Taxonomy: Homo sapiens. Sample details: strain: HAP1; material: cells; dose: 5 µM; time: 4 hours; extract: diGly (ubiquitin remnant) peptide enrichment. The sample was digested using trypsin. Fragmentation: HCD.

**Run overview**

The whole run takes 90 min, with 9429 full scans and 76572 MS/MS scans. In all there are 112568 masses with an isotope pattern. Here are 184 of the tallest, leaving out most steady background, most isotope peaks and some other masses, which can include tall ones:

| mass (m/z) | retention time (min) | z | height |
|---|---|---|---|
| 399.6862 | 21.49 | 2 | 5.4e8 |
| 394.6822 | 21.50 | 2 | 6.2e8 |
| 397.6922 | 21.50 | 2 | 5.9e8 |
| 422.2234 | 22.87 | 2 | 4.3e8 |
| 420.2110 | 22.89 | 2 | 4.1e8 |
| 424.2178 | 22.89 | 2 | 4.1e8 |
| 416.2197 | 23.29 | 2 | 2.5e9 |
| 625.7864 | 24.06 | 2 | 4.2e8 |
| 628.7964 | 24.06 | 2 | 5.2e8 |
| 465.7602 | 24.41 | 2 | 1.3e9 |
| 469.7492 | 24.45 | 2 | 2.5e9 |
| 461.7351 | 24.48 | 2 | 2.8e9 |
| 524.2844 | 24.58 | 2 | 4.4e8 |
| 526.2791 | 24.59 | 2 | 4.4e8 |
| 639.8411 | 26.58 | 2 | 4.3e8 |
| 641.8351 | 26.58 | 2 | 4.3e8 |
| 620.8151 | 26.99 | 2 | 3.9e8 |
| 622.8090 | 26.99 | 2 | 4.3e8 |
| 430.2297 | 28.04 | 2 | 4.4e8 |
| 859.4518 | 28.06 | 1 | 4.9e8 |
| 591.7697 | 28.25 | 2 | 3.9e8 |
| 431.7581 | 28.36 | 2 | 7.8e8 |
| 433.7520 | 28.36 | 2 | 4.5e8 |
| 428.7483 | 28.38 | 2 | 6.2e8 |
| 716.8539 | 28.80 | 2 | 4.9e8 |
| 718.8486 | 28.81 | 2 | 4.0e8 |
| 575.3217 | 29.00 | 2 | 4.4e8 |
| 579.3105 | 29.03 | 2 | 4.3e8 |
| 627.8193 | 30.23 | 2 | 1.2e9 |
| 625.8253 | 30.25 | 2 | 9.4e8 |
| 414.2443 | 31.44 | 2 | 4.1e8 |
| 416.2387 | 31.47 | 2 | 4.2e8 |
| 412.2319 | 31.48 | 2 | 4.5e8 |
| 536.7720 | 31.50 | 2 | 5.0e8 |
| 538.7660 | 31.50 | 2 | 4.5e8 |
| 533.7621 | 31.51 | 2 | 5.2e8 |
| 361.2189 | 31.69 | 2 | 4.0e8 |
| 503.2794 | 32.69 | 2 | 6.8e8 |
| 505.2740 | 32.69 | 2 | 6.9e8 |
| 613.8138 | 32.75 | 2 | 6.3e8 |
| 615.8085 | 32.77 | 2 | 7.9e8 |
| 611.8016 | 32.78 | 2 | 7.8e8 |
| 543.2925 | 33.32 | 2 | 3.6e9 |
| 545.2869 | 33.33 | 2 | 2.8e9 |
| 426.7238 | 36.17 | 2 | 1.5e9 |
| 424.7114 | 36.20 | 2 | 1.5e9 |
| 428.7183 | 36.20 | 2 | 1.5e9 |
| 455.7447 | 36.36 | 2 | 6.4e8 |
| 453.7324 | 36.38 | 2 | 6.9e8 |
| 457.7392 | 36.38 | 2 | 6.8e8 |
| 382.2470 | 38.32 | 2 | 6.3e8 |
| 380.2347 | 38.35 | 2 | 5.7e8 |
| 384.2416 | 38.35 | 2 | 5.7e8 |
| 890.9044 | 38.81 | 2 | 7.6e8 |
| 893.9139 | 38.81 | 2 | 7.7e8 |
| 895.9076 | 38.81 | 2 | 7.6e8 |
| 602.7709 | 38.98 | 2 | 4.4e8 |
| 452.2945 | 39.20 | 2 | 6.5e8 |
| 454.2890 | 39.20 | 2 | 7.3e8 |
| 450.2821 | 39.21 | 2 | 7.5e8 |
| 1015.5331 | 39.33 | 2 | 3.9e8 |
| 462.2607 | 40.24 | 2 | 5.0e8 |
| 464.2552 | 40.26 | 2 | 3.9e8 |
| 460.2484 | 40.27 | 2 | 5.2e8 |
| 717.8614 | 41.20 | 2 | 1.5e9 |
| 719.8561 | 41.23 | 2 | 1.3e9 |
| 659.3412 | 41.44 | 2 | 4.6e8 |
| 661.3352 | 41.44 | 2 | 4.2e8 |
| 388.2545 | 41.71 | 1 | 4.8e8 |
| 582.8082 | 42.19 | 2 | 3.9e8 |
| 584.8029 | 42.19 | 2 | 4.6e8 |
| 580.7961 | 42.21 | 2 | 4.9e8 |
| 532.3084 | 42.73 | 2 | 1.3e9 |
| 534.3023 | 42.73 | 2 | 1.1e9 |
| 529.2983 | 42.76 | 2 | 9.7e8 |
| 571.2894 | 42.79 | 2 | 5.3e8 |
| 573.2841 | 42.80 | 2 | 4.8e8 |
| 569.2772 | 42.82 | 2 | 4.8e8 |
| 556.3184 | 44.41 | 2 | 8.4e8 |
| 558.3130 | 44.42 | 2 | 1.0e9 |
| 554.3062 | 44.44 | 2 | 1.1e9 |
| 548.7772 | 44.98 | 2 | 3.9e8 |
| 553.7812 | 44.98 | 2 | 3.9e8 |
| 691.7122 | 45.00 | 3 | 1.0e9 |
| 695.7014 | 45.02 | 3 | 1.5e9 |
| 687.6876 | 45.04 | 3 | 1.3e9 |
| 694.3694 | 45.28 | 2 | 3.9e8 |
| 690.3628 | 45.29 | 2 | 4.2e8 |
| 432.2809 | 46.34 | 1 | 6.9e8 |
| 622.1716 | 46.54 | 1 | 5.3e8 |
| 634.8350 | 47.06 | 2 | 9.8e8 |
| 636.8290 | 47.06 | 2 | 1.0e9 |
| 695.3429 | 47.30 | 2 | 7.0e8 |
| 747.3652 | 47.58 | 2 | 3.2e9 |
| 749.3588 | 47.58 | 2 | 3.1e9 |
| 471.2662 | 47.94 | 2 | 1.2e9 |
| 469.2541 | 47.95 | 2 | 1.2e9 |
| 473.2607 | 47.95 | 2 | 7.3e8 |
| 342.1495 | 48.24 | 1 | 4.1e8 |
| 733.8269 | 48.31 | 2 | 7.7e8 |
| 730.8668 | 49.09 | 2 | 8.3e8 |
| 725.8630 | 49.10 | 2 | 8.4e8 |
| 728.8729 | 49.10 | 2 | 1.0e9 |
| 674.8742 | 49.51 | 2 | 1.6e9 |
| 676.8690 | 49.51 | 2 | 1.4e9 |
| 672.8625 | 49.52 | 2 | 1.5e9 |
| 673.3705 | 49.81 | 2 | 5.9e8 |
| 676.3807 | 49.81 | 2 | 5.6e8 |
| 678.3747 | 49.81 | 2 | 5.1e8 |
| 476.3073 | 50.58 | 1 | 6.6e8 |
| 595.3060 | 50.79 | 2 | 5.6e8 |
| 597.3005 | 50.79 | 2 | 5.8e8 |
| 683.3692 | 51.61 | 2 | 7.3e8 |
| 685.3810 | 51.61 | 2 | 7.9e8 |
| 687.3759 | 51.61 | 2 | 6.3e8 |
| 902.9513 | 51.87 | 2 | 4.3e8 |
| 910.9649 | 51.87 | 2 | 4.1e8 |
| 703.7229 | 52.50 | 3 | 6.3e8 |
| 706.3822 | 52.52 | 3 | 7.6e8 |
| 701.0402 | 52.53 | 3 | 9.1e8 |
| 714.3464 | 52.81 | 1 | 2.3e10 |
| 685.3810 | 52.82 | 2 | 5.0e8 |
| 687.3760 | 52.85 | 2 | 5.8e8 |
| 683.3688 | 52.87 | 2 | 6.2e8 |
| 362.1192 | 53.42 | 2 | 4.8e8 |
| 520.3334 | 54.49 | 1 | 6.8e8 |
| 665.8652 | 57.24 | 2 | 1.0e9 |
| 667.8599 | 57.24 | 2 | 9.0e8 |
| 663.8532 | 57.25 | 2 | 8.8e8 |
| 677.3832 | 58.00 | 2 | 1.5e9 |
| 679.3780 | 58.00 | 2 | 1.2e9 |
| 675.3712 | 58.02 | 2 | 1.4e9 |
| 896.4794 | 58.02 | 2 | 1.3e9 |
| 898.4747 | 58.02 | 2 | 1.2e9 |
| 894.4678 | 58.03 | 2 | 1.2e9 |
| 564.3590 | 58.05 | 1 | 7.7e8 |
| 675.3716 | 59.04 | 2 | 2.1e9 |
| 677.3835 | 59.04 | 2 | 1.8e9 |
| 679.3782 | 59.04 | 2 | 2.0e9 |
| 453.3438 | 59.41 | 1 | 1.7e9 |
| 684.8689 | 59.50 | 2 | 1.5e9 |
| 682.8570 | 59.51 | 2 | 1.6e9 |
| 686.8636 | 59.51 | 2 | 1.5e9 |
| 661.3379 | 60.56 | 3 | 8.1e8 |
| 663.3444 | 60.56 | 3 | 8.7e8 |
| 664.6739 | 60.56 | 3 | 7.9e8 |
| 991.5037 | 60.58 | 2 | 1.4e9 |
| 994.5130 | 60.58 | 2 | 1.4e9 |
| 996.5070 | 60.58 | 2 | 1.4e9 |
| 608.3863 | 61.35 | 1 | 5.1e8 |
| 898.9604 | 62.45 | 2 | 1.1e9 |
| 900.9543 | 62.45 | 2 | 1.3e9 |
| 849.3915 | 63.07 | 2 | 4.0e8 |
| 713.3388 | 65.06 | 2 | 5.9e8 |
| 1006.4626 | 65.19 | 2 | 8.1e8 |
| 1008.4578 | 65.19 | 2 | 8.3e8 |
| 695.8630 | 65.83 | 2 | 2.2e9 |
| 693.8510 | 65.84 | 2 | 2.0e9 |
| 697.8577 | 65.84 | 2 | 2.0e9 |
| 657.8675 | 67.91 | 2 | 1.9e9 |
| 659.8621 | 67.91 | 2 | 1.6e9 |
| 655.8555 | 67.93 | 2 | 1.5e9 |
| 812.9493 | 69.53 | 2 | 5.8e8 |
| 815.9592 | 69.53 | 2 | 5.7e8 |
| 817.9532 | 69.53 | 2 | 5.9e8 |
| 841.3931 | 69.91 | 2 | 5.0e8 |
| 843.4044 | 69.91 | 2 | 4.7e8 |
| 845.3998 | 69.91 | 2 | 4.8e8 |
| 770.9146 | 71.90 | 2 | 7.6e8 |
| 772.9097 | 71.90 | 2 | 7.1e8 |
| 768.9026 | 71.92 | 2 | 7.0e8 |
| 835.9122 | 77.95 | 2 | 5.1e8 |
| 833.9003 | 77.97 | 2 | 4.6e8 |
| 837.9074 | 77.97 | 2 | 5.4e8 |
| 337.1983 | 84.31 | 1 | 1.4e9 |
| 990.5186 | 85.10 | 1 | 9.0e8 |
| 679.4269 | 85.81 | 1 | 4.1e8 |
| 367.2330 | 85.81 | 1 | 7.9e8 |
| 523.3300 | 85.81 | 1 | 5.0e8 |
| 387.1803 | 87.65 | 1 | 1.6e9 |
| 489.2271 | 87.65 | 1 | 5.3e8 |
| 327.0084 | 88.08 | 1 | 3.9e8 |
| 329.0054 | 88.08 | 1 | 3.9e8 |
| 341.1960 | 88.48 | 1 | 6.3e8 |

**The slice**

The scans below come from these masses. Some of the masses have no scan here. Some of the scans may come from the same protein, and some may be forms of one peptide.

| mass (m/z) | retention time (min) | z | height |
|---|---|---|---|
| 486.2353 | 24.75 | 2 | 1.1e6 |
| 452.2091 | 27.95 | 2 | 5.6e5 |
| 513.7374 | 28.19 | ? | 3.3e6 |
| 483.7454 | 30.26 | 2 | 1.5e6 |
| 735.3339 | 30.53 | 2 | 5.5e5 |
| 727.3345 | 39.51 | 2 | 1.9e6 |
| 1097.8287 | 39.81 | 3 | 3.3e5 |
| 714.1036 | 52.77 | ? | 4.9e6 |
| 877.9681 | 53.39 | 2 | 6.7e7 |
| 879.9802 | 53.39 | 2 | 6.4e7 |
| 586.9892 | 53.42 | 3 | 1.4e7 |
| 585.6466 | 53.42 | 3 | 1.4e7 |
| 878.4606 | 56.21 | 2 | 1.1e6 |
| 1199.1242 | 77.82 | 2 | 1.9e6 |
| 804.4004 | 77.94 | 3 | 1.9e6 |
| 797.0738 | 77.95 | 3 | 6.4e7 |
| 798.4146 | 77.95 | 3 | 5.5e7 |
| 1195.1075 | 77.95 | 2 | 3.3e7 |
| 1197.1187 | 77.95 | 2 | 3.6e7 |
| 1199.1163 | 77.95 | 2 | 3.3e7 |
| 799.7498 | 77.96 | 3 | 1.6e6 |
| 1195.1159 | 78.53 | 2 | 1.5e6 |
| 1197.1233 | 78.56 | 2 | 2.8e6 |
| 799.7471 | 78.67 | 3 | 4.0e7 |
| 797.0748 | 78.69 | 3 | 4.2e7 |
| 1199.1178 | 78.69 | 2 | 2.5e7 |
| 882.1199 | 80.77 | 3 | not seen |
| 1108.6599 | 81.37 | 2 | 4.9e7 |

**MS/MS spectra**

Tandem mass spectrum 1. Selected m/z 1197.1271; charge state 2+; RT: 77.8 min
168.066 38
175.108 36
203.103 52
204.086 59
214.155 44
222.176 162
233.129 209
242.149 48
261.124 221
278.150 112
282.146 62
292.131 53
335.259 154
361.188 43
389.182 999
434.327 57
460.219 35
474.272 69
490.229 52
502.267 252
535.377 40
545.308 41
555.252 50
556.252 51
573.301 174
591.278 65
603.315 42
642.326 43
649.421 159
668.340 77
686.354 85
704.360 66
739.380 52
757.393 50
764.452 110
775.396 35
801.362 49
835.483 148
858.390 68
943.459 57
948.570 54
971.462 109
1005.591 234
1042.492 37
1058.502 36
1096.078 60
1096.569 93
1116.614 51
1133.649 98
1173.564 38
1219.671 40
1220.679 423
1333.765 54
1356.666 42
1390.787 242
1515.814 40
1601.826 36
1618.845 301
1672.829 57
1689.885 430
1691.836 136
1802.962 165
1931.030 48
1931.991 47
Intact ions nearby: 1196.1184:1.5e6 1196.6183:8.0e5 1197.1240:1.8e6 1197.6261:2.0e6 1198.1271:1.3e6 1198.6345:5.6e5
Call: TTPYQIAC[+125.0477]GISQGLADNTVIAK[+4.0251], fairly confident, 90%
Assignments:
a2: 175.11
b2: 203.10
internal-QI-CO: 214.16
y2: 222.18
internal-PY-CO: 233.13
internal-QI: 242.15
internal-PY: 261.12
b3-H2O: 282.15
internal-YQ: 292.13
y3: 335.26
internal-PYQ: 389.18
y4: 434.33
internal-TPYQ: 490.23
internal-PYQI: 502.27
y5: 535.38
internal-PYQIA: 573.30
b5: 591.28
y6: 649.42
b6-H2O: 686.35
b6: 704.36
b7-H2O: 757.39
y7: 764.45
b7: 775.40
internal-PYQIAC[+125.0477]: 801.36
y8: 835.48
y9: 948.57
y10: 1005.59
y20^2: 1096.08
y11-NH3: 1116.61
y11: 1133.65
b10: 1173.56
y12: 1220.68
y13: 1333.77
y14: 1390.79
y15-NH3: 1601.83
y15: 1618.85
y16: 1689.89
y17: 1802.96
y18: 1931.03

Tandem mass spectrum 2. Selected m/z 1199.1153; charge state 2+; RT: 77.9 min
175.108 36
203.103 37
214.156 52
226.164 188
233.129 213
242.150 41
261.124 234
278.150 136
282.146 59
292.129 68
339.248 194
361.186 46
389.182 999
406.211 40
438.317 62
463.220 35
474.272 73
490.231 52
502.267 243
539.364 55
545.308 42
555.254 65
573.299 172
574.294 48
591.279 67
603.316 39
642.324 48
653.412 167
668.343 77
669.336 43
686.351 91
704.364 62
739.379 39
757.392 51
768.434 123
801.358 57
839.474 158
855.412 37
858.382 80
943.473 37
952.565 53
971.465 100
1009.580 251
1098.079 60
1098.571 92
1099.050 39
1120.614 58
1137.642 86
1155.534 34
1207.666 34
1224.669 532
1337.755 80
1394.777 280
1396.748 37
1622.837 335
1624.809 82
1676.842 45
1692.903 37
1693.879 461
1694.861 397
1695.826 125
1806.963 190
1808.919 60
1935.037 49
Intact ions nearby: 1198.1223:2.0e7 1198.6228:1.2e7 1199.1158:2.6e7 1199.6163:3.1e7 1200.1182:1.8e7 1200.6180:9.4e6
Against scan 1, this peptide measures about 3.98 Da heavier. The peaks in common include scan 1's b2, b5 and b6. Moved by the same mass: scan 1's y5 to 539.36, y6 to 653.41, y7 to 768.43, y8 to 839.47, y9 to 952.57.
Call: TTPYQIAC[+125.0477]GISQGLADNTVIAK[+8.0142], fairly confident, 90%
Assignments:
a2: 175.11
b2: 203.10
internal-QI-CO: 214.16
y2: 226.16
internal-PY-CO: 233.13
internal-QI: 242.15
internal-PY: 261.12
b3-H2O: 282.15
internal-YQ: 292.13
y3: 339.25
internal-PYQ: 389.18
y4: 438.32
b4: 463.22
internal-TPYQ: 490.23
internal-PYQI: 502.27
y5: 539.36
b5: 591.28
y6: 653.41
b6-H2O: 686.35
b6: 704.36
b7-H2O: 757.39
y7: 768.43
internal-PYQIAC[+125.0477]: 801.36
y8: 839.47
y9: 952.57
y10: 1009.58
y20^2: 1098.08
y20^2 iso1: 1098.57
y11-NH3: 1120.61
y11: 1137.64
y12: 1224.67
y13: 1337.76
y14: 1394.78
y15: 1622.84
y16-NH3: 1676.84
y16: 1693.88
y17: 1806.96
y18: 1935.04

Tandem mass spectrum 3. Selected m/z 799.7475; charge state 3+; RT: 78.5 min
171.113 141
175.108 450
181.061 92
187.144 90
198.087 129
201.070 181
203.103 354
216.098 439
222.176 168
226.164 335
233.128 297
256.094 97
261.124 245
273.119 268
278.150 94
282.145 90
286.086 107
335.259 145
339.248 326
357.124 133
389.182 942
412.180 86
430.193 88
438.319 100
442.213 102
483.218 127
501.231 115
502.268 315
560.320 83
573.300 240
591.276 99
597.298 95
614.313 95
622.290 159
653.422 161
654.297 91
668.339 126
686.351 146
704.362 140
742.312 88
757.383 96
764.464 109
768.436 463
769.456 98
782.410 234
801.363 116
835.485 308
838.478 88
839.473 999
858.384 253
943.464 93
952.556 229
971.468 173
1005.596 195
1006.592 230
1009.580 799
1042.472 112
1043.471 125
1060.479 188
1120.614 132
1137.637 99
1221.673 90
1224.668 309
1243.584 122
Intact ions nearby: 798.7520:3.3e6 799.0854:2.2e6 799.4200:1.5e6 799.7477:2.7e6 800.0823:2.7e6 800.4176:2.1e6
Same neutral mass as scan 2, in a different charge state. Shared peaks include that scan's y3, y4, y7, y8, y9, y10, y11 and y12.
Call: TTPYQIAC[+125.0477]GISQGLADNTVIAK[+8.0142], fairly confident, 90%
Assignments:
internal-GI: 171.11
a2: 175.11
internal-SQ-H2O: 198.09
b2: 203.10
internal-SQ: 216.10
y2: 226.16
internal-PY-CO: 233.13
internal-PY: 261.12
internal-SQG: 273.12
b3-H2O: 282.15
internal-C[+125.0477]G: 286.09
y3: 339.25
internal-AC[+125.0477]G: 357.12
internal-PYQ: 389.18
internal-DNTV: 430.19
y4: 438.32
internal-PYQI: 502.27
y11-H2O^2: 560.32
internal-PYQIA: 573.30
b5: 591.28
b6-H2O: 686.35
b6: 704.36
b7-H2O: 757.38
y7: 768.44
internal-PYQIAC[+125.0477]: 801.36
y8: 839.47
y9: 952.56
y10: 1009.58
b9-H2O: 1042.47
b9-H2O iso1: 1043.47
b9: 1060.48
y11-NH3: 1120.61
y11: 1137.64
y12: 1224.67

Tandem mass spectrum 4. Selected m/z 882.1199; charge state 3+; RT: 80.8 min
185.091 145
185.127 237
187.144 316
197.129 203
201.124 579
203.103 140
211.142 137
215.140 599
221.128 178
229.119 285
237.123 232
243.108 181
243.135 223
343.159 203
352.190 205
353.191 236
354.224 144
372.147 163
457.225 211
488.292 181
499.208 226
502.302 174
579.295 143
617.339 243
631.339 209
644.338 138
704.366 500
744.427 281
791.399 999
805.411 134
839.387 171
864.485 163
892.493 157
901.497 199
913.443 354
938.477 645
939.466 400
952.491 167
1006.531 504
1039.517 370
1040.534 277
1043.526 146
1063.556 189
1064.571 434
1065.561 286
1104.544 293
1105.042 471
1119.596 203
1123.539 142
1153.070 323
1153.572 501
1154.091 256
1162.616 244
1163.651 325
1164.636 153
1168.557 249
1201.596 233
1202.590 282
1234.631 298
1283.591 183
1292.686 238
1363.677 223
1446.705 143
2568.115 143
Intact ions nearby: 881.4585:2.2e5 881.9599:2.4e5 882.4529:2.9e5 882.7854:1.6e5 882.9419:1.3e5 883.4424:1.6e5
Call: ELPPPPLELFDLDETFSSEK[+114.0429]AR, fairly confident, 90%
Assignments:
a2: 215.14
b2: 243.14
y3: 488.29
internal-PPPPL: 502.30
y4: 617.34
b6: 631.34
y5: 704.37
b7: 744.43
y6: 791.40
y7: 938.48
y8: 1039.52
y18^2: 1104.54
y18^2 iso1: 1105.04
y19^2: 1153.07
y19^2 iso1: 1153.57
y9: 1168.56
y20^2: 1201.60
y10: 1283.59

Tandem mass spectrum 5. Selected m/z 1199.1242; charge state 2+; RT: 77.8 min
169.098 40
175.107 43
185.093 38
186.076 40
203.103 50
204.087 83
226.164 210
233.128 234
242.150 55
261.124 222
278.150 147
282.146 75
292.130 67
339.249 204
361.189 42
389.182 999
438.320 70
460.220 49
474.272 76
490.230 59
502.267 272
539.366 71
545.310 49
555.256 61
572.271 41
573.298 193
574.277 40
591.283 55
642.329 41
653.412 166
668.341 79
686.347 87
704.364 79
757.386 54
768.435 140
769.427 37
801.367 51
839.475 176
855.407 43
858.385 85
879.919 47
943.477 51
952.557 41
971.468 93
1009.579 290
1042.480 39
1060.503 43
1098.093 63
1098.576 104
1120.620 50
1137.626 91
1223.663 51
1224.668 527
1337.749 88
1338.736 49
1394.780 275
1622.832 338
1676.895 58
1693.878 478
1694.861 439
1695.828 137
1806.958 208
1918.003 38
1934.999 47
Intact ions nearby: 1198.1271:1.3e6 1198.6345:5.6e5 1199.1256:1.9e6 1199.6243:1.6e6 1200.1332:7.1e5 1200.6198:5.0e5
Same neutral mass as scan 3, at another charge. Recurring here: that scan's y3, y4, y7, y8, y9, y10, y11 and y12.
Call: TTPYQIAC[+125.0477]GISQGLADNTVIAK[+8.0142], fairly confident, 90%
Assignments:
a2: 175.11
b2-H2O: 185.09
b2: 203.10
y2: 226.16
internal-PY-CO: 233.13
internal-QI: 242.15
internal-PY: 261.12
b3-H2O: 282.15
internal-YQ: 292.13
y3: 339.25
internal-PYQ: 389.18
y4: 438.32
internal-TPYQ: 490.23
internal-PYQI: 502.27
y5: 539.37
b5: 591.28
y6: 653.41
b6-H2O: 686.35
b6: 704.36
b7-H2O: 757.39
y7: 768.44
internal-PYQIAC[+125.0477]: 801.37
y8: 839.48
y9: 952.56
y10: 1009.58
b9-H2O: 1042.48
y11-NH3: 1120.62
y11: 1137.63
y12: 1224.67
y13: 1337.75
y14: 1394.78
y15: 1622.83
y16: 1693.88
y17: 1806.96
y18-NH3: 1918.00
y18: 1935.00

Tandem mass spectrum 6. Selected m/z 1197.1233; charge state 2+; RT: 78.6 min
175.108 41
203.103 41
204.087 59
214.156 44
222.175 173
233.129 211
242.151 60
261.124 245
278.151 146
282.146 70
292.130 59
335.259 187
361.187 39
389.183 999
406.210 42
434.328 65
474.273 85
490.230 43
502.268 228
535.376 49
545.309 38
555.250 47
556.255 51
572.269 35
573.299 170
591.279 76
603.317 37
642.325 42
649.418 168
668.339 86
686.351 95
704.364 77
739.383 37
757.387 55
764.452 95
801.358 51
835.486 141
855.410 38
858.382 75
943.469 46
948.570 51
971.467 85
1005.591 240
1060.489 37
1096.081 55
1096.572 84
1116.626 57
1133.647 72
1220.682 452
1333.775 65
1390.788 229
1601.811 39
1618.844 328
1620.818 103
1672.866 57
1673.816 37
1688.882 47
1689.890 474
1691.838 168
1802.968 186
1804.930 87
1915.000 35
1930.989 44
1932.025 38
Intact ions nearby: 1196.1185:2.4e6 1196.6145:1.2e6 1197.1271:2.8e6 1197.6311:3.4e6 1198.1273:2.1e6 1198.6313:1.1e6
Same precursor as scan 1. Recurring here: that scan's y11, y12, y13, y14, y15, y16, y17 and y20^2.
Call: TTPYQIAC[+125.0477]GISQGLADNTVIAK[+4.0251], fairly confident, 90%
Assignments:
a2: 175.11
b2: 203.10
internal-QI-CO: 214.16
y2: 222.18
internal-PY-CO: 233.13
internal-QI: 242.15
internal-PY: 261.12
b3-H2O: 282.15
internal-YQ: 292.13
y3: 335.26
internal-PYQ: 389.18
y4: 434.33
internal-TPYQ: 490.23
internal-PYQI: 502.27
y5: 535.38
b5: 591.28
y6: 649.42
b6-H2O: 686.35
b6: 704.36
b7-H2O: 757.39
y7: 764.45
internal-PYQIAC[+125.0477]: 801.36
y8: 835.49
y9: 948.57
y10: 1005.59
b9: 1060.49
y20^2: 1096.08
y11-NH3: 1116.63
y11: 1133.65
y12: 1220.68
y13: 1333.78
y14: 1390.79
y15-NH3: 1601.81
y15: 1618.84
y16-NH3: 1672.87
y16: 1689.89
y17: 1802.97

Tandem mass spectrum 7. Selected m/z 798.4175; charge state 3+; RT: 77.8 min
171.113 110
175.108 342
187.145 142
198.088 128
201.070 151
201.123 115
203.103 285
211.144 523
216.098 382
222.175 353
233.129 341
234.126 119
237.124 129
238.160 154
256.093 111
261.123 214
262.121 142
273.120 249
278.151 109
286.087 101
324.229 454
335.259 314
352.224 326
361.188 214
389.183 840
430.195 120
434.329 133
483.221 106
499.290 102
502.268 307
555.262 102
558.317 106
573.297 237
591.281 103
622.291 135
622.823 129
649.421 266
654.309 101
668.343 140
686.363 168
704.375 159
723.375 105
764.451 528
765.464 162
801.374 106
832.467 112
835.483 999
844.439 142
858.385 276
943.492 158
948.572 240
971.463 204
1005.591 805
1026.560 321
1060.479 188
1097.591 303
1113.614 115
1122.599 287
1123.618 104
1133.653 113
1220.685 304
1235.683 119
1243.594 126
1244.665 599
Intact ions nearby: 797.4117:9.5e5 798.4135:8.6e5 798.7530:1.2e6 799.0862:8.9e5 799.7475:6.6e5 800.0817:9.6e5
The same neutral mass as scan 6, in a different charge state. Recurring here: scan 6's y4, y6, y7, y8, y9, y10, y11 and y12.
Call: TTPYQIAC[+125.0477]GISQGLADNTVIAK[+4.0251], fairly confident, 90%
Assignments:
a2: 175.11
b2: 203.10
y2: 222.18
internal-SQG: 273.12
y3: 335.26
internal-PYQ: 389.18
internal-DNTV: 430.20
y4: 434.33
internal-PYQI: 502.27
y11-H2O^2: 558.32
b5: 591.28
y6: 649.42
b6-H2O: 686.36
b6: 704.38
y7: 764.45
y8: 835.48
y9: 948.57
y10: 1005.59
b9: 1060.48
y11: 1133.65
y12: 1220.69

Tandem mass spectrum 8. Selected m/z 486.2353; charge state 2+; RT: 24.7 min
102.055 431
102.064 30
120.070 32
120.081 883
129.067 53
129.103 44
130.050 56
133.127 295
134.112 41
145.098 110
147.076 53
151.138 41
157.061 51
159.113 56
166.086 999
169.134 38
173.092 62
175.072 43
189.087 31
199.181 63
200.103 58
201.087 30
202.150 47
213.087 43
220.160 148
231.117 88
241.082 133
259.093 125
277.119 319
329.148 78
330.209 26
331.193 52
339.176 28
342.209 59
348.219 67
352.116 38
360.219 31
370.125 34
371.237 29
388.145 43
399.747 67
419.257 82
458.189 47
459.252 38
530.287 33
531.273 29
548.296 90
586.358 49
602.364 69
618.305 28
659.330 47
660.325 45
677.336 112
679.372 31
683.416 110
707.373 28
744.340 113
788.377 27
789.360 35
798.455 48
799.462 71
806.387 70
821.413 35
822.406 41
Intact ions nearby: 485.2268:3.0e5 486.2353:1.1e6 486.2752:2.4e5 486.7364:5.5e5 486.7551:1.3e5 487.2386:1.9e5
Call: SK[+4.0251]QAEEEF, confident, 99%
Assignments:
imm E: 102.06
imm F: 120.08
y1: 166.09
internal-AE-CO: 173.09
internal-QA: 200.10
internal-AE: 201.09
b2-H2O: 202.15
b2: 220.16
internal-EE-H2O: 241.08
internal-EE: 259.09
y2-H2O: 277.12
internal-QAE: 329.15
b3-H2O: 330.21
b3-NH3: 331.19
b6^2: 339.18
b3: 348.22
b4: 419.26
internal-QAEE: 458.19
b5-H2O: 530.29
b5-NH3: 531.27
b5: 548.30
b6-H2O: 659.33
b6-NH3: 660.33
b6: 677.34
b7-H2O: 788.38
b7-NH3: 789.36
b7: 806.39

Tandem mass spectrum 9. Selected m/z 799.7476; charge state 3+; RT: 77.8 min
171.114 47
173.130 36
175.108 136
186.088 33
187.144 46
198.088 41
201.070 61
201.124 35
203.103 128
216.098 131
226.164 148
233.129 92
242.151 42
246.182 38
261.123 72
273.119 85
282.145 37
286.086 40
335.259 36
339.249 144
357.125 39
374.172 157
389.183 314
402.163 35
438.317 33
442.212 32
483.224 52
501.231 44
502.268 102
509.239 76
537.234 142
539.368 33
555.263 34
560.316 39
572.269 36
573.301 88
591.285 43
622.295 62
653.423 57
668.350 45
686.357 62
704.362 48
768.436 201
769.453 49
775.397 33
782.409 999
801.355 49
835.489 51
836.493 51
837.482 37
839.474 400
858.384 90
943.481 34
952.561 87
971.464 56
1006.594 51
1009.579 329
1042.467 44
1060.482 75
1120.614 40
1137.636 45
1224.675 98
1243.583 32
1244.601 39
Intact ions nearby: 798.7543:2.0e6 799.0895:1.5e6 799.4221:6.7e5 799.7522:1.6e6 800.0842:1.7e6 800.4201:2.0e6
The same precursor as scan 3. Recurring here: scan 3's y3, y4, y7, y8, y9, y10, y11 and y12.
Call: TTPYQIAC[+125.0477]GISQGLADNTVIAK[+8.0142], fairly confident, 90%
Assignments:
a2: 175.11
b2: 203.10
y2: 226.16
internal-GLA: 242.15
internal-SQG: 273.12
b3-H2O: 282.15
y3: 339.25
internal-AC[+125.0477]G: 357.13
internal-PYQ: 389.18
internal-ADNT: 402.16
y4: 438.32
internal-PYQI: 502.27
y5: 539.37
y11-H2O^2: 560.32
internal-PYQIA: 573.30
b5: 591.29
b6-H2O: 686.36
b6: 704.36
y7: 768.44
b7: 775.40
y8: 839.47
y9: 952.56
y10: 1009.58
b9-H2O: 1042.47
b9: 1060.48
y11-NH3: 1120.61
y11: 1137.64
y12: 1224.68
b11-NH3: 1243.58

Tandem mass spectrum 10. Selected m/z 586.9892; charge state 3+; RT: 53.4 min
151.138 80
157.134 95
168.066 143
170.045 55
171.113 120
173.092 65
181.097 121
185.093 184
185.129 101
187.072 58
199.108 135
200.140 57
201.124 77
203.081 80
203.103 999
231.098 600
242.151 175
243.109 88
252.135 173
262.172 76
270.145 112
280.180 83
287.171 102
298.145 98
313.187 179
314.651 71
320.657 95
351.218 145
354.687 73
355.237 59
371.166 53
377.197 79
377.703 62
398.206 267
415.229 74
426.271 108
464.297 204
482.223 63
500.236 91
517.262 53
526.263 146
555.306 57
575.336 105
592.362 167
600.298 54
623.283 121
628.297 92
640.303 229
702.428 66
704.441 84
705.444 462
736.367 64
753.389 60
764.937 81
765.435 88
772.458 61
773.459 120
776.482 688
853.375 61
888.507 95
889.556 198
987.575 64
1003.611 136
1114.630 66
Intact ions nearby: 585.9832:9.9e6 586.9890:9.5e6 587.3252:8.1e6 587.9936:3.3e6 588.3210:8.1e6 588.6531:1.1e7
Call: TEPTAQQNLALQLAEK[+4.0251], confident, 99%
Assignments:
y1: 151.14
internal-LA-CO: 157.13
internal-PT-CO: 171.11
internal-TA: 173.09
internal-PT-H2O: 181.10
internal-LA: 185.13
internal-PT: 199.11
a2: 203.10
b2: 231.10
internal-LQ: 242.15
internal-QN: 243.11
internal-PTA-H2O: 252.14
y2-H2O: 262.17
internal-PTA: 270.15
y2: 280.18
internal-ALQ: 313.19
y3: 351.22
internal-LQL: 355.24
internal-QQN: 371.17
internal-PTAQ: 398.21
internal-LALQ: 426.27
y4: 464.30
b5-H2O: 482.22
b5: 500.24
internal-PTAQQ: 526.26
y5-NH3: 575.34
y5: 592.36
a6: 600.30
b6: 628.30
internal-PTAQQN: 640.30
y6: 705.44
y14^2: 764.94
y14^2 iso1: 765.44
y7: 776.48
b8-NH3: 853.38
y9: 1003.61

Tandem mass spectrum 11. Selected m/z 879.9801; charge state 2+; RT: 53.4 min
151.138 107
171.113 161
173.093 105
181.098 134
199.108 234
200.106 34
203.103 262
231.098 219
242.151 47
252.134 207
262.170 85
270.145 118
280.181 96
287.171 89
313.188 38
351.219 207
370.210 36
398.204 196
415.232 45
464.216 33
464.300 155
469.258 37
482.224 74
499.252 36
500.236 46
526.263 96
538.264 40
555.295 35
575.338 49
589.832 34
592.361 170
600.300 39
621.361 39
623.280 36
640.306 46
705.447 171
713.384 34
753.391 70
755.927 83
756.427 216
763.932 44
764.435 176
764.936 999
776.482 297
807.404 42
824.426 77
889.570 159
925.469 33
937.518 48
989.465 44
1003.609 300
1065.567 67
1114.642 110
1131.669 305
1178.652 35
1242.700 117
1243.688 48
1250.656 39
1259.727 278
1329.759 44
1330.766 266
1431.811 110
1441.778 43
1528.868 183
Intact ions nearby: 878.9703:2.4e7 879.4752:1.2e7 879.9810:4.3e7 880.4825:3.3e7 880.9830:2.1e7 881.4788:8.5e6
The same neutral mass as scan 10, in a different charge state and at about the same time. Recurring here: that scan's y2, y3, y4, y5, y6, y7, y9 and y14^2.
Call: TEPTAQQNLALQLAEK[+4.0251], confident, 99%
Assignments:
y1: 151.14
internal-PT-CO: 171.11
internal-TA: 173.09
internal-PT-H2O: 181.10
internal-PT: 199.11
a2: 203.10
b2: 231.10
internal-LQ: 242.15
internal-PTA-H2O: 252.13
y2-H2O: 262.17
internal-PTA: 270.15
y2: 280.18
internal-ALQ: 313.19
y3: 351.22
internal-PTAQ: 398.20
y4: 464.30
b5-H2O: 482.22
b5: 500.24
internal-PTAQQ: 526.26
y5-NH3: 575.34
y5: 592.36
y11-H2O^2: 621.36
internal-PTAQQN: 640.31
y6: 705.45
y14-H2O^2: 755.93
y14-NH3^2: 756.43
y14^2: 764.94
y7: 776.48
y8: 889.57
y9: 1003.61
y10-NH3: 1114.64
y10: 1131.67
y11-NH3: 1242.70
y11: 1259.73
y12: 1330.77
y13: 1431.81
y14: 1528.87

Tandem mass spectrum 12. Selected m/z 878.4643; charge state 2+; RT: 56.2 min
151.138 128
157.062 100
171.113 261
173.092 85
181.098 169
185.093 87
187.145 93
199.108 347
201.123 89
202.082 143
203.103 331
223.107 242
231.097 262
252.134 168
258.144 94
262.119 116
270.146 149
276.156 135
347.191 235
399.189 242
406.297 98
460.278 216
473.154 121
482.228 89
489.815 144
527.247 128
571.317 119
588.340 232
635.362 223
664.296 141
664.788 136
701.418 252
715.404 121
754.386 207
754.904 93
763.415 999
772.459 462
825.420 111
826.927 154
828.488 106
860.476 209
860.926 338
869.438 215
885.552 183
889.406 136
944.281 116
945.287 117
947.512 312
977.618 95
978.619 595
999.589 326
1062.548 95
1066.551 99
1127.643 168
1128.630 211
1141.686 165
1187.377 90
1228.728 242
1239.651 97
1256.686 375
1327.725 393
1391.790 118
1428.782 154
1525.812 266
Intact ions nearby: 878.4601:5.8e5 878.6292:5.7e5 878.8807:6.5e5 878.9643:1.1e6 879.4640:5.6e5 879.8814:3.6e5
Against scan 11, the neutral mass is about 3.03 Da lighter. The peaks in common include scan 11's b2. Shifted by that mass: scan 11's y10 to 1128.63, y11 to 1256.69, y12 to 1327.73, y13 to 1428.78, y14 to 1525.81.
Call: TEPTAQQ[+0.9840]NLALQLAEK, leaning, 70%; alternatively TEPTAQ[+0.9840]QNLALQLAEK, doubtful, 30%
Assignments under the best match:
internal-PT-CO: 171.11
internal-TA: 173.09
internal-PT-H2O: 181.10
internal-PT: 199.11
a2: 203.10
b2: 231.10
internal-PTA-H2O: 252.13
y2-H2O: 258.14
internal-PTA: 270.15
y2: 276.16
y3: 347.19
internal-EPTA: 399.19
y4: 460.28
b5-H2O: 482.23
internal-PTAQQ[+0.9840]: 527.25
y5-NH3: 571.32
y5: 588.34
y6: 701.42
y14-NH3^2: 754.90
y14^2: 763.42
y7: 772.46
y8: 885.55
y9: 999.59
y10: 1128.63
y11-NH3: 1239.65
y11: 1256.69
y12: 1327.73
y13: 1428.78
y14: 1525.81

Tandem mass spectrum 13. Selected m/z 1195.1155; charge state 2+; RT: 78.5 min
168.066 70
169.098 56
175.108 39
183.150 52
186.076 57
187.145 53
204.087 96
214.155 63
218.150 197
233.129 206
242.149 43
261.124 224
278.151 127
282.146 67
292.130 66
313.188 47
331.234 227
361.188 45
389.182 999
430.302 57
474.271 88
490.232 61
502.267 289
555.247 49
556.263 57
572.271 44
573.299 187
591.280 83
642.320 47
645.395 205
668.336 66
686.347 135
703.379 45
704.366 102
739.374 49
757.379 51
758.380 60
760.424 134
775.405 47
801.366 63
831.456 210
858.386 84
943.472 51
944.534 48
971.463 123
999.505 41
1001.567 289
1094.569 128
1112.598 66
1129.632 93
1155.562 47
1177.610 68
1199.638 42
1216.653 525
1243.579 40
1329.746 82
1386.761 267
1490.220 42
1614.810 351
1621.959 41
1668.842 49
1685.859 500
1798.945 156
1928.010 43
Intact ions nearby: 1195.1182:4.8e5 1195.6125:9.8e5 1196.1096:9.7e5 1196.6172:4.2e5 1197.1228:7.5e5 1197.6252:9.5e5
Against scan 7, the neutral mass is about 4.01 Da lighter. Shared peaks include scan 7's b5 and b6. Moved by the same mass: that scan's y6 to 645.40, y7 to 760.42, y8 to 831.46, y10 to 1001.57, y11 to 1129.63.
Call: TTPYQIAC[+125.0477]GISQGLADNTVIAK, fairly confident, 90%
Assignments:
a2: 175.11
internal-QI-CO: 214.16
y2: 218.15
internal-PY-CO: 233.13
internal-QI: 242.15
internal-PY: 261.12
b3-H2O: 282.15
internal-YQ: 292.13
internal-QIA: 313.19
y3: 331.23
internal-PYQ: 389.18
y4: 430.30
internal-TPYQ: 490.23
internal-PYQI: 502.27
b5: 591.28
y6: 645.40
b6-H2O: 686.35
b6: 704.37
b7-H2O: 757.38
b7-NH3: 758.38
y7: 760.42
b7: 775.41
internal-PYQIAC[+125.0477]: 801.37
y8: 831.46
y9: 944.53
y10: 1001.57
y11-NH3: 1112.60
y11: 1129.63
b10-H2O: 1155.56
y12-NH3: 1199.64
y12: 1216.65
b11-NH3: 1243.58
y13: 1329.75
y14: 1386.76
y15: 1614.81
y16-NH3: 1668.84
y16: 1685.86
y17: 1798.95

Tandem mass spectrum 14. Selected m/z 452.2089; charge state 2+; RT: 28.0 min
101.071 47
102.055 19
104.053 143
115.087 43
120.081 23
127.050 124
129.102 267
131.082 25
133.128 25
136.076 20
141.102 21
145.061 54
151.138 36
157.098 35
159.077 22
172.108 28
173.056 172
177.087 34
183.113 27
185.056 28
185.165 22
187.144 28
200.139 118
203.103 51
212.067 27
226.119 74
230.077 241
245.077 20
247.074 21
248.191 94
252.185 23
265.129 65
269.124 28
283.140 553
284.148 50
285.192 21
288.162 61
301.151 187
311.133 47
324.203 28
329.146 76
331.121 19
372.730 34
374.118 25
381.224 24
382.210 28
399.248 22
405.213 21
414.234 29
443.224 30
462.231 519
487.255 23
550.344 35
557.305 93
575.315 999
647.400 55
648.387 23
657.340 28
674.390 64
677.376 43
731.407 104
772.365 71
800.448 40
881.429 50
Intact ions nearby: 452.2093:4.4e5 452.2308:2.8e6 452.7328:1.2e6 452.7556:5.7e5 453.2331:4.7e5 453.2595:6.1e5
Call: MDEEFTK[+4.0251], leaning, 75%; alternatively none of these, doubtful, 25%
Assignments:
imm E: 102.06
imm M: 104.05
imm F: 120.08
y1-H2O: 133.13
y1: 151.14
b2: 247.07
y2: 252.19
y5: 657.34
y6: 772.37

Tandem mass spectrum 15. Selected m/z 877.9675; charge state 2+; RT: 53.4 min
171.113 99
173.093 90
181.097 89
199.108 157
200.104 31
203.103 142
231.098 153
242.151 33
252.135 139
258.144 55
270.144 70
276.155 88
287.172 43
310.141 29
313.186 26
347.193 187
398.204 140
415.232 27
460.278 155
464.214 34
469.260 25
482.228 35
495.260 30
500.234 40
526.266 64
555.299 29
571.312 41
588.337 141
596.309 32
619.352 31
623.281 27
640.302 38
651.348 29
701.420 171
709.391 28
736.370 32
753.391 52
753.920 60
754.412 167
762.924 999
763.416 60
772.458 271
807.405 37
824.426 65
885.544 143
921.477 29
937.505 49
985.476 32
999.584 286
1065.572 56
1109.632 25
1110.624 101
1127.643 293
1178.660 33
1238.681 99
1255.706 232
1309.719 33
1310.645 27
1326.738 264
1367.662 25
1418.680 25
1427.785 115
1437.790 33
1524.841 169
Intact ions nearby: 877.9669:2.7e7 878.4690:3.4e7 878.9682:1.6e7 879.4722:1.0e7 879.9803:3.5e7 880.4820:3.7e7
Relative to scan 11, the neutral mass is about 4.03 Da lighter. Recurring here: that scan's b2 and b5. Shifted by that mass: that scan's y2 to 276.16, y3 to 347.19, y4 to 460.28, y5 to 588.34, y6 to 701.42.
Call: TEPTAQQNLALQLAEK, confident, 99%
Assignments:
internal-PT-CO: 171.11
internal-TA: 173.09
internal-PT-H2O: 181.10
internal-PT: 199.11
internal-AQ: 200.10
a2: 203.10
b2: 231.10
internal-LQ: 242.15
internal-PTA-H2O: 252.14
y2-H2O: 258.14
internal-PTA: 270.14
y2: 276.16
b3-H2O: 310.14
internal-ALQ: 313.19
y3: 347.19
internal-PTAQ: 398.20
y4: 460.28
b5-H2O: 482.23
b5: 500.23
internal-PTAQQ: 526.27
y5-NH3: 571.31
y5: 588.34
y11-H2O^2: 619.35
internal-PTAQQN: 640.30
y6: 701.42
y14-H2O^2: 753.92
y14-NH3^2: 754.41
y14^2: 762.92
y7: 772.46
y8: 885.54
y9: 999.58
y10-H2O: 1109.63
y10-NH3: 1110.62
y10: 1127.64
y11-NH3: 1238.68
y11: 1255.71
y12-NH3: 1309.72
y12: 1326.74
y13: 1427.79
y14: 1524.84

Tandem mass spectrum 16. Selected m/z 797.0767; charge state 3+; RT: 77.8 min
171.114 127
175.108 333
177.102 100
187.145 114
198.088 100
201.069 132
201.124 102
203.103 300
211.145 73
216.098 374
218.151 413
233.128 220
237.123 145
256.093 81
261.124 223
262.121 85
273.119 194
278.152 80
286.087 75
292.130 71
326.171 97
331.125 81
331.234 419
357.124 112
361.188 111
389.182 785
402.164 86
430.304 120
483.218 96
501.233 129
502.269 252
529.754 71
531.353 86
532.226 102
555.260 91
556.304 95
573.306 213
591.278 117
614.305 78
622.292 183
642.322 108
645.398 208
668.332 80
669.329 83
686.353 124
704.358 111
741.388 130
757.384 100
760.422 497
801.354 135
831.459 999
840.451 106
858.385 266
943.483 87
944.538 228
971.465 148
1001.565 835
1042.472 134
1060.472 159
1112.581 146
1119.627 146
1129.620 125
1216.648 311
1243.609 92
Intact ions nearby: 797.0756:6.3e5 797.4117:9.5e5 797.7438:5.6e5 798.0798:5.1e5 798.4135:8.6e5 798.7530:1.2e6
The same neutral mass as scan 13, in a different charge state. Shared peaks include scan 13's y4, y6, y7, y8, y9, y10, y11 and y12.
Call: TTPYQIAC[+125.0477]GISQGLADNTVIAK, fairly confident, 90%
Assignments:
internal-GI: 171.11
a2: 175.11
internal-SQ-H2O: 198.09
y2-NH3: 201.12
b2: 203.10
internal-SQ: 216.10
y2: 218.15
internal-PY-CO: 233.13
internal-PY: 261.12
internal-SQG: 273.12
internal-C[+125.0477]G: 286.09
internal-YQ: 292.13
internal-DNT: 331.13
y3: 331.23
internal-AC[+125.0477]G: 357.12
internal-PYQ: 389.18
internal-ADNT: 402.16
y4: 430.30
internal-PYQI: 502.27
y5: 531.35
y11-H2O^2: 556.30
internal-PYQIA: 573.31
b5: 591.28
y6: 645.40
b6-H2O: 686.35
b6: 704.36
b7-H2O: 757.38
y7: 760.42
y8: 831.46
y9: 944.54
y10: 1001.57
b9-H2O: 1042.47
b9: 1060.47
y11: 1129.62
y12: 1216.65

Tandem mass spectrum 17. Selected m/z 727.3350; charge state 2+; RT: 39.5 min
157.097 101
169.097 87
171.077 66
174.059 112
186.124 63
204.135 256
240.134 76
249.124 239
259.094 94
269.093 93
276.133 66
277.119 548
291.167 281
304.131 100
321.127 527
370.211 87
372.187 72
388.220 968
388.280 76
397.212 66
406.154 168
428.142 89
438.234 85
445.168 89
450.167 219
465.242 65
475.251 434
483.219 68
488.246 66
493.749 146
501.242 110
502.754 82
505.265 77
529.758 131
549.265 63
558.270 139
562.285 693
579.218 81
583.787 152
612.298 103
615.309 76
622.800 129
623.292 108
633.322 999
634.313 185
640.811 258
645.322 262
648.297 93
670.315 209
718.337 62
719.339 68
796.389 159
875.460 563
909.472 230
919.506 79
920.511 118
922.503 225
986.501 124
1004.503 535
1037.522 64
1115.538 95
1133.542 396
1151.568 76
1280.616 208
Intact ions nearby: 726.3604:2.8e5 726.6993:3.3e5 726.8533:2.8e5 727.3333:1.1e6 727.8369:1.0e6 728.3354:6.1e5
Call: [+42.0106]-MFEEK[+114.0429]ASSPSGK, confident, 99%
Assignments:
b1: 174.06
y2-H2O: 186.12
y2: 204.14
internal-FE-CO: 249.12
internal-EE: 259.09
internal-FE: 277.12
y3: 291.17
b2: 321.13
y4-H2O: 370.21
internal-EK[+114.0429]: 372.19
y4: 388.22
y8^2: 438.23
b3: 450.17
y5: 475.25
internal-K[+114.0429]ASS: 488.25
y9-H2O^2: 493.75
y9^2: 502.75
y10-H2O^2: 558.27
y6: 562.29
b4: 579.22
y7-H2O: 615.31
y7: 633.32
y11^2: 640.81
internal-FEEK[+114.0429]: 648.30
prec-H2O^2: 718.34
y8: 875.46
y9-H2O: 986.50
y9: 1004.50
y10-H2O: 1115.54
y10: 1133.54
y11: 1280.62
Apparently also in the isolation window: TDNNVIYQVDGSK (2+), giving b4 445.17, y5 505.27, y7 796.39, y8 909.47

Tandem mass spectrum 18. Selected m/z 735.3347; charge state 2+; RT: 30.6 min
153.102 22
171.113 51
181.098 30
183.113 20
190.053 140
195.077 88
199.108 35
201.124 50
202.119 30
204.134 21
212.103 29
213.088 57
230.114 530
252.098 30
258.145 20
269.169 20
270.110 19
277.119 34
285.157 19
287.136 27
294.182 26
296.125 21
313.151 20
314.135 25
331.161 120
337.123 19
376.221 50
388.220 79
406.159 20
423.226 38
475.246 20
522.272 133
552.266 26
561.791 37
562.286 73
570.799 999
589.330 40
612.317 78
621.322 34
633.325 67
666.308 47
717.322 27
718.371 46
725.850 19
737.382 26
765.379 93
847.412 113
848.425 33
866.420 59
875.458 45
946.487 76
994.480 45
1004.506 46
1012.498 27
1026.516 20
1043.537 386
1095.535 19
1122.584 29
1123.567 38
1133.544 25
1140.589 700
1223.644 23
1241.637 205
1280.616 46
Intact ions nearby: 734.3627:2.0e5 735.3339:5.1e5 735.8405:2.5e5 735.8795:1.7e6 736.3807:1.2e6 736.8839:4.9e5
Compared with scan 17, the neutral mass is about 16.00 Da heavier. Shared peaks include scan 17's y4, y5, y6, y7, y8, y9, y10 and y11. Moved by the same mass: scan 17's b1 to 190.05, b2 to 337.12.
Call: [+42.0106]-M[+15.9949]FEEK[+114.0429]ASSPSGK, fairly confident, 90%
Assignments:
b1: 190.05
y2: 204.13
b2: 337.12
y4: 388.22
y5: 475.25
y6: 562.29
y7: 633.33
y8: 875.46
y9: 1004.51
y10: 1133.54
y11: 1280.62
Apparently also in the isolation window: TQTPPVEENVTQK (2+), giving b2 230.11, b3 331.16, y3 376.22, y5 589.33, y6 718.37, y7 847.41, y8 946.49, y9 1043.54, b10 1095.54, y10 1140.59, y11 1241.64

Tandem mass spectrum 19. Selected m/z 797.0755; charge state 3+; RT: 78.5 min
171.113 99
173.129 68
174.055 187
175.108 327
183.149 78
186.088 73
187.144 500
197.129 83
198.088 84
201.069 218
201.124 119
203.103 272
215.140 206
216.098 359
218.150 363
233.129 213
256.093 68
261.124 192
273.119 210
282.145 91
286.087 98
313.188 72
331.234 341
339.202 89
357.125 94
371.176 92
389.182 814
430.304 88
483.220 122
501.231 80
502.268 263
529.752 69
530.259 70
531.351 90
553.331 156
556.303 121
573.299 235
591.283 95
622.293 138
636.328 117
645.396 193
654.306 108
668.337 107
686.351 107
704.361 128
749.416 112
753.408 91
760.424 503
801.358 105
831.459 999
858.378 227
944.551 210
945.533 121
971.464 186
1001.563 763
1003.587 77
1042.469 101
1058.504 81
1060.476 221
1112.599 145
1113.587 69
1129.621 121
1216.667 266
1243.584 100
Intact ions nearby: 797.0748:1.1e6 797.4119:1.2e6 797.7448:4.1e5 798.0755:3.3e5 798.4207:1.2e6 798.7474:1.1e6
Same precursor as scan 16. Shared peaks include scan 16's y5, y6, y7, y8, y9, y10, y11 and y12.
Call: TTPYQIAC[+125.0477]GISQGLADNTVIAK, fairly confident, 90%
Assignments:
internal-GI: 171.11
a2: 175.11
internal-QG: 186.09
internal-SQ-H2O: 198.09
y2-NH3: 201.12
b2: 203.10
internal-SQ: 216.10
y2: 218.15
internal-PY-CO: 233.13
internal-PY: 261.12
internal-SQG: 273.12
b3-H2O: 282.15
internal-C[+125.0477]G: 286.09
internal-QIA: 313.19
y3: 331.23
internal-AC[+125.0477]G: 357.13
internal-PYQ: 389.18
y4: 430.30
internal-PYQI: 502.27
y5: 531.35
y11-H2O^2: 556.30
b5: 591.28
y6: 645.40
b6-H2O: 686.35
b6: 704.36
y7: 760.42
internal-PYQIAC[+125.0477]: 801.36
y8: 831.46
y9: 944.55
y10: 1001.56
b9-H2O: 1042.47
b9: 1060.48
y11-NH3: 1112.60
y11: 1129.62
y12: 1216.67
b11-NH3: 1243.58

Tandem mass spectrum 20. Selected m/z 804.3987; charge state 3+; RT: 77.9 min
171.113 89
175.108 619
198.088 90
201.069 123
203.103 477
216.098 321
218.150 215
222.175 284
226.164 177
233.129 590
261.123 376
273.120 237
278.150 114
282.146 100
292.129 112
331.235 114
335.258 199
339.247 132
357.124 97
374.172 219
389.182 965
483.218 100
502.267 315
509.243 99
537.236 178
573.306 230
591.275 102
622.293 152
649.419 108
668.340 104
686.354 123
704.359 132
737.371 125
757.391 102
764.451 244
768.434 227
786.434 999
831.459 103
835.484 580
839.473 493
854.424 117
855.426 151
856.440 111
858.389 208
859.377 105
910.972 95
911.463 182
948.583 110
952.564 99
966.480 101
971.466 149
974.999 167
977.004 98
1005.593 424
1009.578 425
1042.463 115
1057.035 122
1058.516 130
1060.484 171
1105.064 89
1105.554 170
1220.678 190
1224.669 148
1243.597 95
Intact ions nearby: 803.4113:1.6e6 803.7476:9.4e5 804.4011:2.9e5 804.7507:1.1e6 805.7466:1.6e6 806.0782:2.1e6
Call: TTPYQIAC[+125.0477]GISQGLADNTVIAK, carrying a sodium ion in place of a proton (+21.982 Da) at an undetermined site, tentative, 40%; alternatively none of these, tentative, 60%
Assignments:
a2: 175.11
b2: 203.10
y2: 218.15
internal-SQG: 273.12
b3-H2O: 282.15
y3: 331.24
internal-AC[+125.0477]G: 357.12
internal-PYQ: 389.18
internal-PYQI: 502.27
internal-PYQIA: 573.31
b5: 591.28
b6-H2O: 686.35
b6: 704.36
b7-H2O: 757.39
y16^2: 854.42
y17^2: 910.97
y18-NH3^2: 966.48
y18^2: 975.00
b9-H2O: 1042.46
b9: 1060.48
y20^2: 1105.06

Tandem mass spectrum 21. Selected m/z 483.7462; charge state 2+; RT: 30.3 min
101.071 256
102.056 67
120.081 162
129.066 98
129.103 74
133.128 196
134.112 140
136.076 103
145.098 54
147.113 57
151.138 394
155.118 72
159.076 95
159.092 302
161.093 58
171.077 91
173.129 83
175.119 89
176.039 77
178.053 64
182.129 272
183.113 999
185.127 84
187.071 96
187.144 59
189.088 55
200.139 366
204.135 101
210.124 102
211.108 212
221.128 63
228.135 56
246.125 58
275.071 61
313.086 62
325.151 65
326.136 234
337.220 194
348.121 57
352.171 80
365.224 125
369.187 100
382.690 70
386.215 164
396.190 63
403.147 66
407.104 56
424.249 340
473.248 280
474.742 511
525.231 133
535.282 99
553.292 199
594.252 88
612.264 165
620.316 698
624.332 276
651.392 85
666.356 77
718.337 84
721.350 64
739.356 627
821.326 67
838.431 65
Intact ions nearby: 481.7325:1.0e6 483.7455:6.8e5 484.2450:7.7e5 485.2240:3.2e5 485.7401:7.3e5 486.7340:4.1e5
Call: QVDAESWK[+4.0251], confident, 99%
Assignments:
a1: 101.07
imm E: 102.06
y1-H2O: 133.13
y1-NH3: 134.11
y1: 151.14
internal-DA-CO: 159.08
imm W: 159.09
internal-DA: 187.07
a2: 200.14
b2-H2O: 210.12
b2-NH3: 211.11
b2: 228.14
b3-H2O: 325.15
b3-NH3: 326.14
y2: 337.22
b4-H2O: 396.19
internal-DAES: 403.15
y3: 424.25
prec-H2O^2: 474.74
b5-H2O: 525.23
y4-H2O: 535.28
y4: 553.29
b6-H2O: 612.26
y5: 624.33
y6-H2O: 721.35
y6: 739.36
y7: 838.43

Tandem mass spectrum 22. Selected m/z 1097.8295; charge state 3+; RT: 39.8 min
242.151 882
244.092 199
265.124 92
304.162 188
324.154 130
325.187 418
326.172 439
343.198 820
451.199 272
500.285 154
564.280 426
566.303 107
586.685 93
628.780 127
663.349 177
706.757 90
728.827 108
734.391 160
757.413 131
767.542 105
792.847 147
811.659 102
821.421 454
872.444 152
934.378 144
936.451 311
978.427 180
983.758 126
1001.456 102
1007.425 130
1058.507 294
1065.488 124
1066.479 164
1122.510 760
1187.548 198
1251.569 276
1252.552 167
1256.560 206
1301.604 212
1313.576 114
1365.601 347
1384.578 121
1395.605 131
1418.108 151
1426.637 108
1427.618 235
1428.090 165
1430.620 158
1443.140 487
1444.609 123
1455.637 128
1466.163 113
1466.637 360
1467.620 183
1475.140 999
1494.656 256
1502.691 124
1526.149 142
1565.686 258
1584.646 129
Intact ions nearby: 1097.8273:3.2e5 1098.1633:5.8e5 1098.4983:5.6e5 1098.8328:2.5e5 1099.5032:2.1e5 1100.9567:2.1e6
Call: QLTPPEGSSK[+114.0429]SEQDQAENEGEDSAVLM[+15.9949]ER, confident, 99%
Assignments:
b2: 242.15
internal-QD: 244.09
y2: 304.16
internal-PPE: 324.15
b3-H2O: 325.19
b3-NH3: 326.17
b3: 343.20
y3: 451.20
y4-CH4SO: 500.29
y4: 564.28
y5: 663.35
y6: 734.39
y7: 821.42
y8: 936.45
y26^3: 983.76
y9: 1065.49
y10: 1122.51
y11: 1251.57
y12-CH4SO: 1301.60
y23^2: 1313.58
y12: 1365.60
y25-NH3^2: 1418.11
y25^2: 1426.64
y26-CH4SO^2: 1443.14
y26-NH3^2: 1466.64
y26^2: 1475.14
y13: 1494.66
y14: 1565.69

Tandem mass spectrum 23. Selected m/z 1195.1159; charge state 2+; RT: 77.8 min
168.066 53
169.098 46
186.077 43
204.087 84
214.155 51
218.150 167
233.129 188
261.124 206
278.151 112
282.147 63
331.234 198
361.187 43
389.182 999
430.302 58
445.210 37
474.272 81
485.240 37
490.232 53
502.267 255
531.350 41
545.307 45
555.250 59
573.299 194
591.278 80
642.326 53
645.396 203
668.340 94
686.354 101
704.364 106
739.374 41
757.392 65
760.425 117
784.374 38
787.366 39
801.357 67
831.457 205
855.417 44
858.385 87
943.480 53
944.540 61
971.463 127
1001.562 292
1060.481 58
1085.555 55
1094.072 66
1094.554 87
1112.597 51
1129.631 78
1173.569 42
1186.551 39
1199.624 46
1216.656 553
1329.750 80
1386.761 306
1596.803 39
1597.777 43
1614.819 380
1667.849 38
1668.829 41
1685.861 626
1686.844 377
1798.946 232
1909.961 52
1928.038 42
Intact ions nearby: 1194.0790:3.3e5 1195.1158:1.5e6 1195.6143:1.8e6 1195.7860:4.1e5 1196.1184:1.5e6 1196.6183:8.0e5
Same precursor as scan 13. Shared peaks include that scan's y10, y11, y12, y13, y14, y15, y16 and y17.
Call: TTPYQIAC[+125.0477]GISQGLADNTVIAK, fairly confident, 90%
Assignments:
y2: 218.15
internal-PY-CO: 233.13
internal-PY: 261.12
b3-H2O: 282.15
y3: 331.23
internal-PYQ: 389.18
y4: 430.30
b4-H2O: 445.21
internal-TPYQ: 490.23
internal-PYQI: 502.27
y5: 531.35
b5: 591.28
y6: 645.40
b6-H2O: 686.35
b6: 704.36
b7-H2O: 757.39
y7: 760.43
internal-PYQIAC[+125.0477]: 801.36
y8: 831.46
y9: 944.54
y10: 1001.56
b9: 1060.48
y20-NH3^2: 1085.56
y20^2: 1094.07
y11-NH3: 1112.60
y11: 1129.63
b10: 1173.57
y12-NH3: 1199.62
y12: 1216.66
y13: 1329.75
y14: 1386.76
y15-H2O: 1596.80
y15-NH3: 1597.78
y15: 1614.82
y16-H2O: 1667.85
y16-NH3: 1668.83
y16: 1685.86
y17: 1798.95
y18-NH3: 1909.96

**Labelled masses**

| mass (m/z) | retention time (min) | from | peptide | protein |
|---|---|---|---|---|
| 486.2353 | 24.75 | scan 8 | SK[+4.0251]QAEEEF | TARS1 |
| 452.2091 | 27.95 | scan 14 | MDEEFTK[+4.0251] (uncertain) | EIF3CL (or a close relative), if the peptide is right |
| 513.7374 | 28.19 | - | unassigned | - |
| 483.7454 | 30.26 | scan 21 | QVDAESWK[+4.0251] | TARS1 |
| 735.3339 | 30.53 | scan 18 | [+42.0106]-M[+15.9949]FEEK[+114.0429]ASSPSGK | TARS1 |
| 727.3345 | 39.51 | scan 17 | [+42.0106]-MFEEK[+114.0429]ASSPSGK | TARS1 |
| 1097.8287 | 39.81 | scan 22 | QLTPPEGSSK[+114.0429]SEQDQAENEGEDSAVLM[+15.9949]ER | EIF3CL (or a close relative) |
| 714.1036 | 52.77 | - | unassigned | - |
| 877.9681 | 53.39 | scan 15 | TEPTAQQNLALQLAEK | EIF3CL (or a close relative) |
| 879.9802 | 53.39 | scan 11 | TEPTAQQNLALQLAEK[+4.0251] | EIF3CL (or a close relative) |
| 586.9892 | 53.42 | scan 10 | TEPTAQQNLALQLAEK[+4.0251] | EIF3CL (or a close relative) |
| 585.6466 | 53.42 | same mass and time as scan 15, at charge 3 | TEPTAQQNLALQLAEK | EIF3CL (or a close relative) |
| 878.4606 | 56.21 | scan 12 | TEPTAQQ[+0.9840]NLALQLAEK (site uncertain) | EIF3CL (or a close relative) |
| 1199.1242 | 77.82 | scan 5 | TTPYQIAC[+125.0477]GISQGLADNTVIAK[+8.0142] | TARS1 |
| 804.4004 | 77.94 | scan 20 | TTPYQIAC[+125.0477]GISQGLADNTVIAK and a sodium ion in place of a proton (+21.982 Da), position not fixed by the fragments (only a guess) | TARS1, if the peptide is right |
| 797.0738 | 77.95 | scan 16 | TTPYQIAC[+125.0477]GISQGLADNTVIAK | TARS1 |
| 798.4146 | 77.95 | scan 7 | TTPYQIAC[+125.0477]GISQGLADNTVIAK[+4.0251] | TARS1 |
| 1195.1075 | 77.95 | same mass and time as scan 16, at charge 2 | TTPYQIAC[+125.0477]GISQGLADNTVIAK | TARS1 |
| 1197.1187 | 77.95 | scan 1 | TTPYQIAC[+125.0477]GISQGLADNTVIAK[+4.0251] | TARS1 |
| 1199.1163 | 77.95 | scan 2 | TTPYQIAC[+125.0477]GISQGLADNTVIAK[+8.0142] | TARS1 |
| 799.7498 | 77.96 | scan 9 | TTPYQIAC[+125.0477]GISQGLADNTVIAK[+8.0142] | TARS1 |
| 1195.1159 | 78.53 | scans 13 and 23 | TTPYQIAC[+125.0477]GISQGLADNTVIAK | TARS1 |
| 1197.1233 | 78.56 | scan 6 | TTPYQIAC[+125.0477]GISQGLADNTVIAK[+4.0251] | TARS1 |
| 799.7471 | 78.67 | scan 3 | TTPYQIAC[+125.0477]GISQGLADNTVIAK[+8.0142] | TARS1 |
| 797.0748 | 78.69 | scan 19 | TTPYQIAC[+125.0477]GISQGLADNTVIAK | TARS1 |
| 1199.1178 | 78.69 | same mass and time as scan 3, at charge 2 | TTPYQIAC[+125.0477]GISQGLADNTVIAK[+8.0142] | TARS1 |
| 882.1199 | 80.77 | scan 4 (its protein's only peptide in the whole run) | ELPPPPLELFDLDETFSSEK[+114.0429]AR | IFT52 (rests on one peptide) |
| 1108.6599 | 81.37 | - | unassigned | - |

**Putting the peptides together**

- Scans 1, 2, 3, 5, 6, 7, 8, 9, 13, 16, 17, 18, 19, 21 and 23: 4 peptides of Threonine--tRNA ligase 1, cytoplasmic (TARS1, P26639). These scans cover residues 1-12, 92-121 and 716-723 of its 723 residues. Scan 20 may belong here too.
- Scans 10, 11, 12, 15 and 22: 2 peptides of Eukaryotic translation initiation factor 3 subunit C-like protein (EIF3CL, B5ME19). These scans cover residues 523-551 and 848-863 of its 914 residues. Each could also come from a close relative. Scan 14 may belong here too.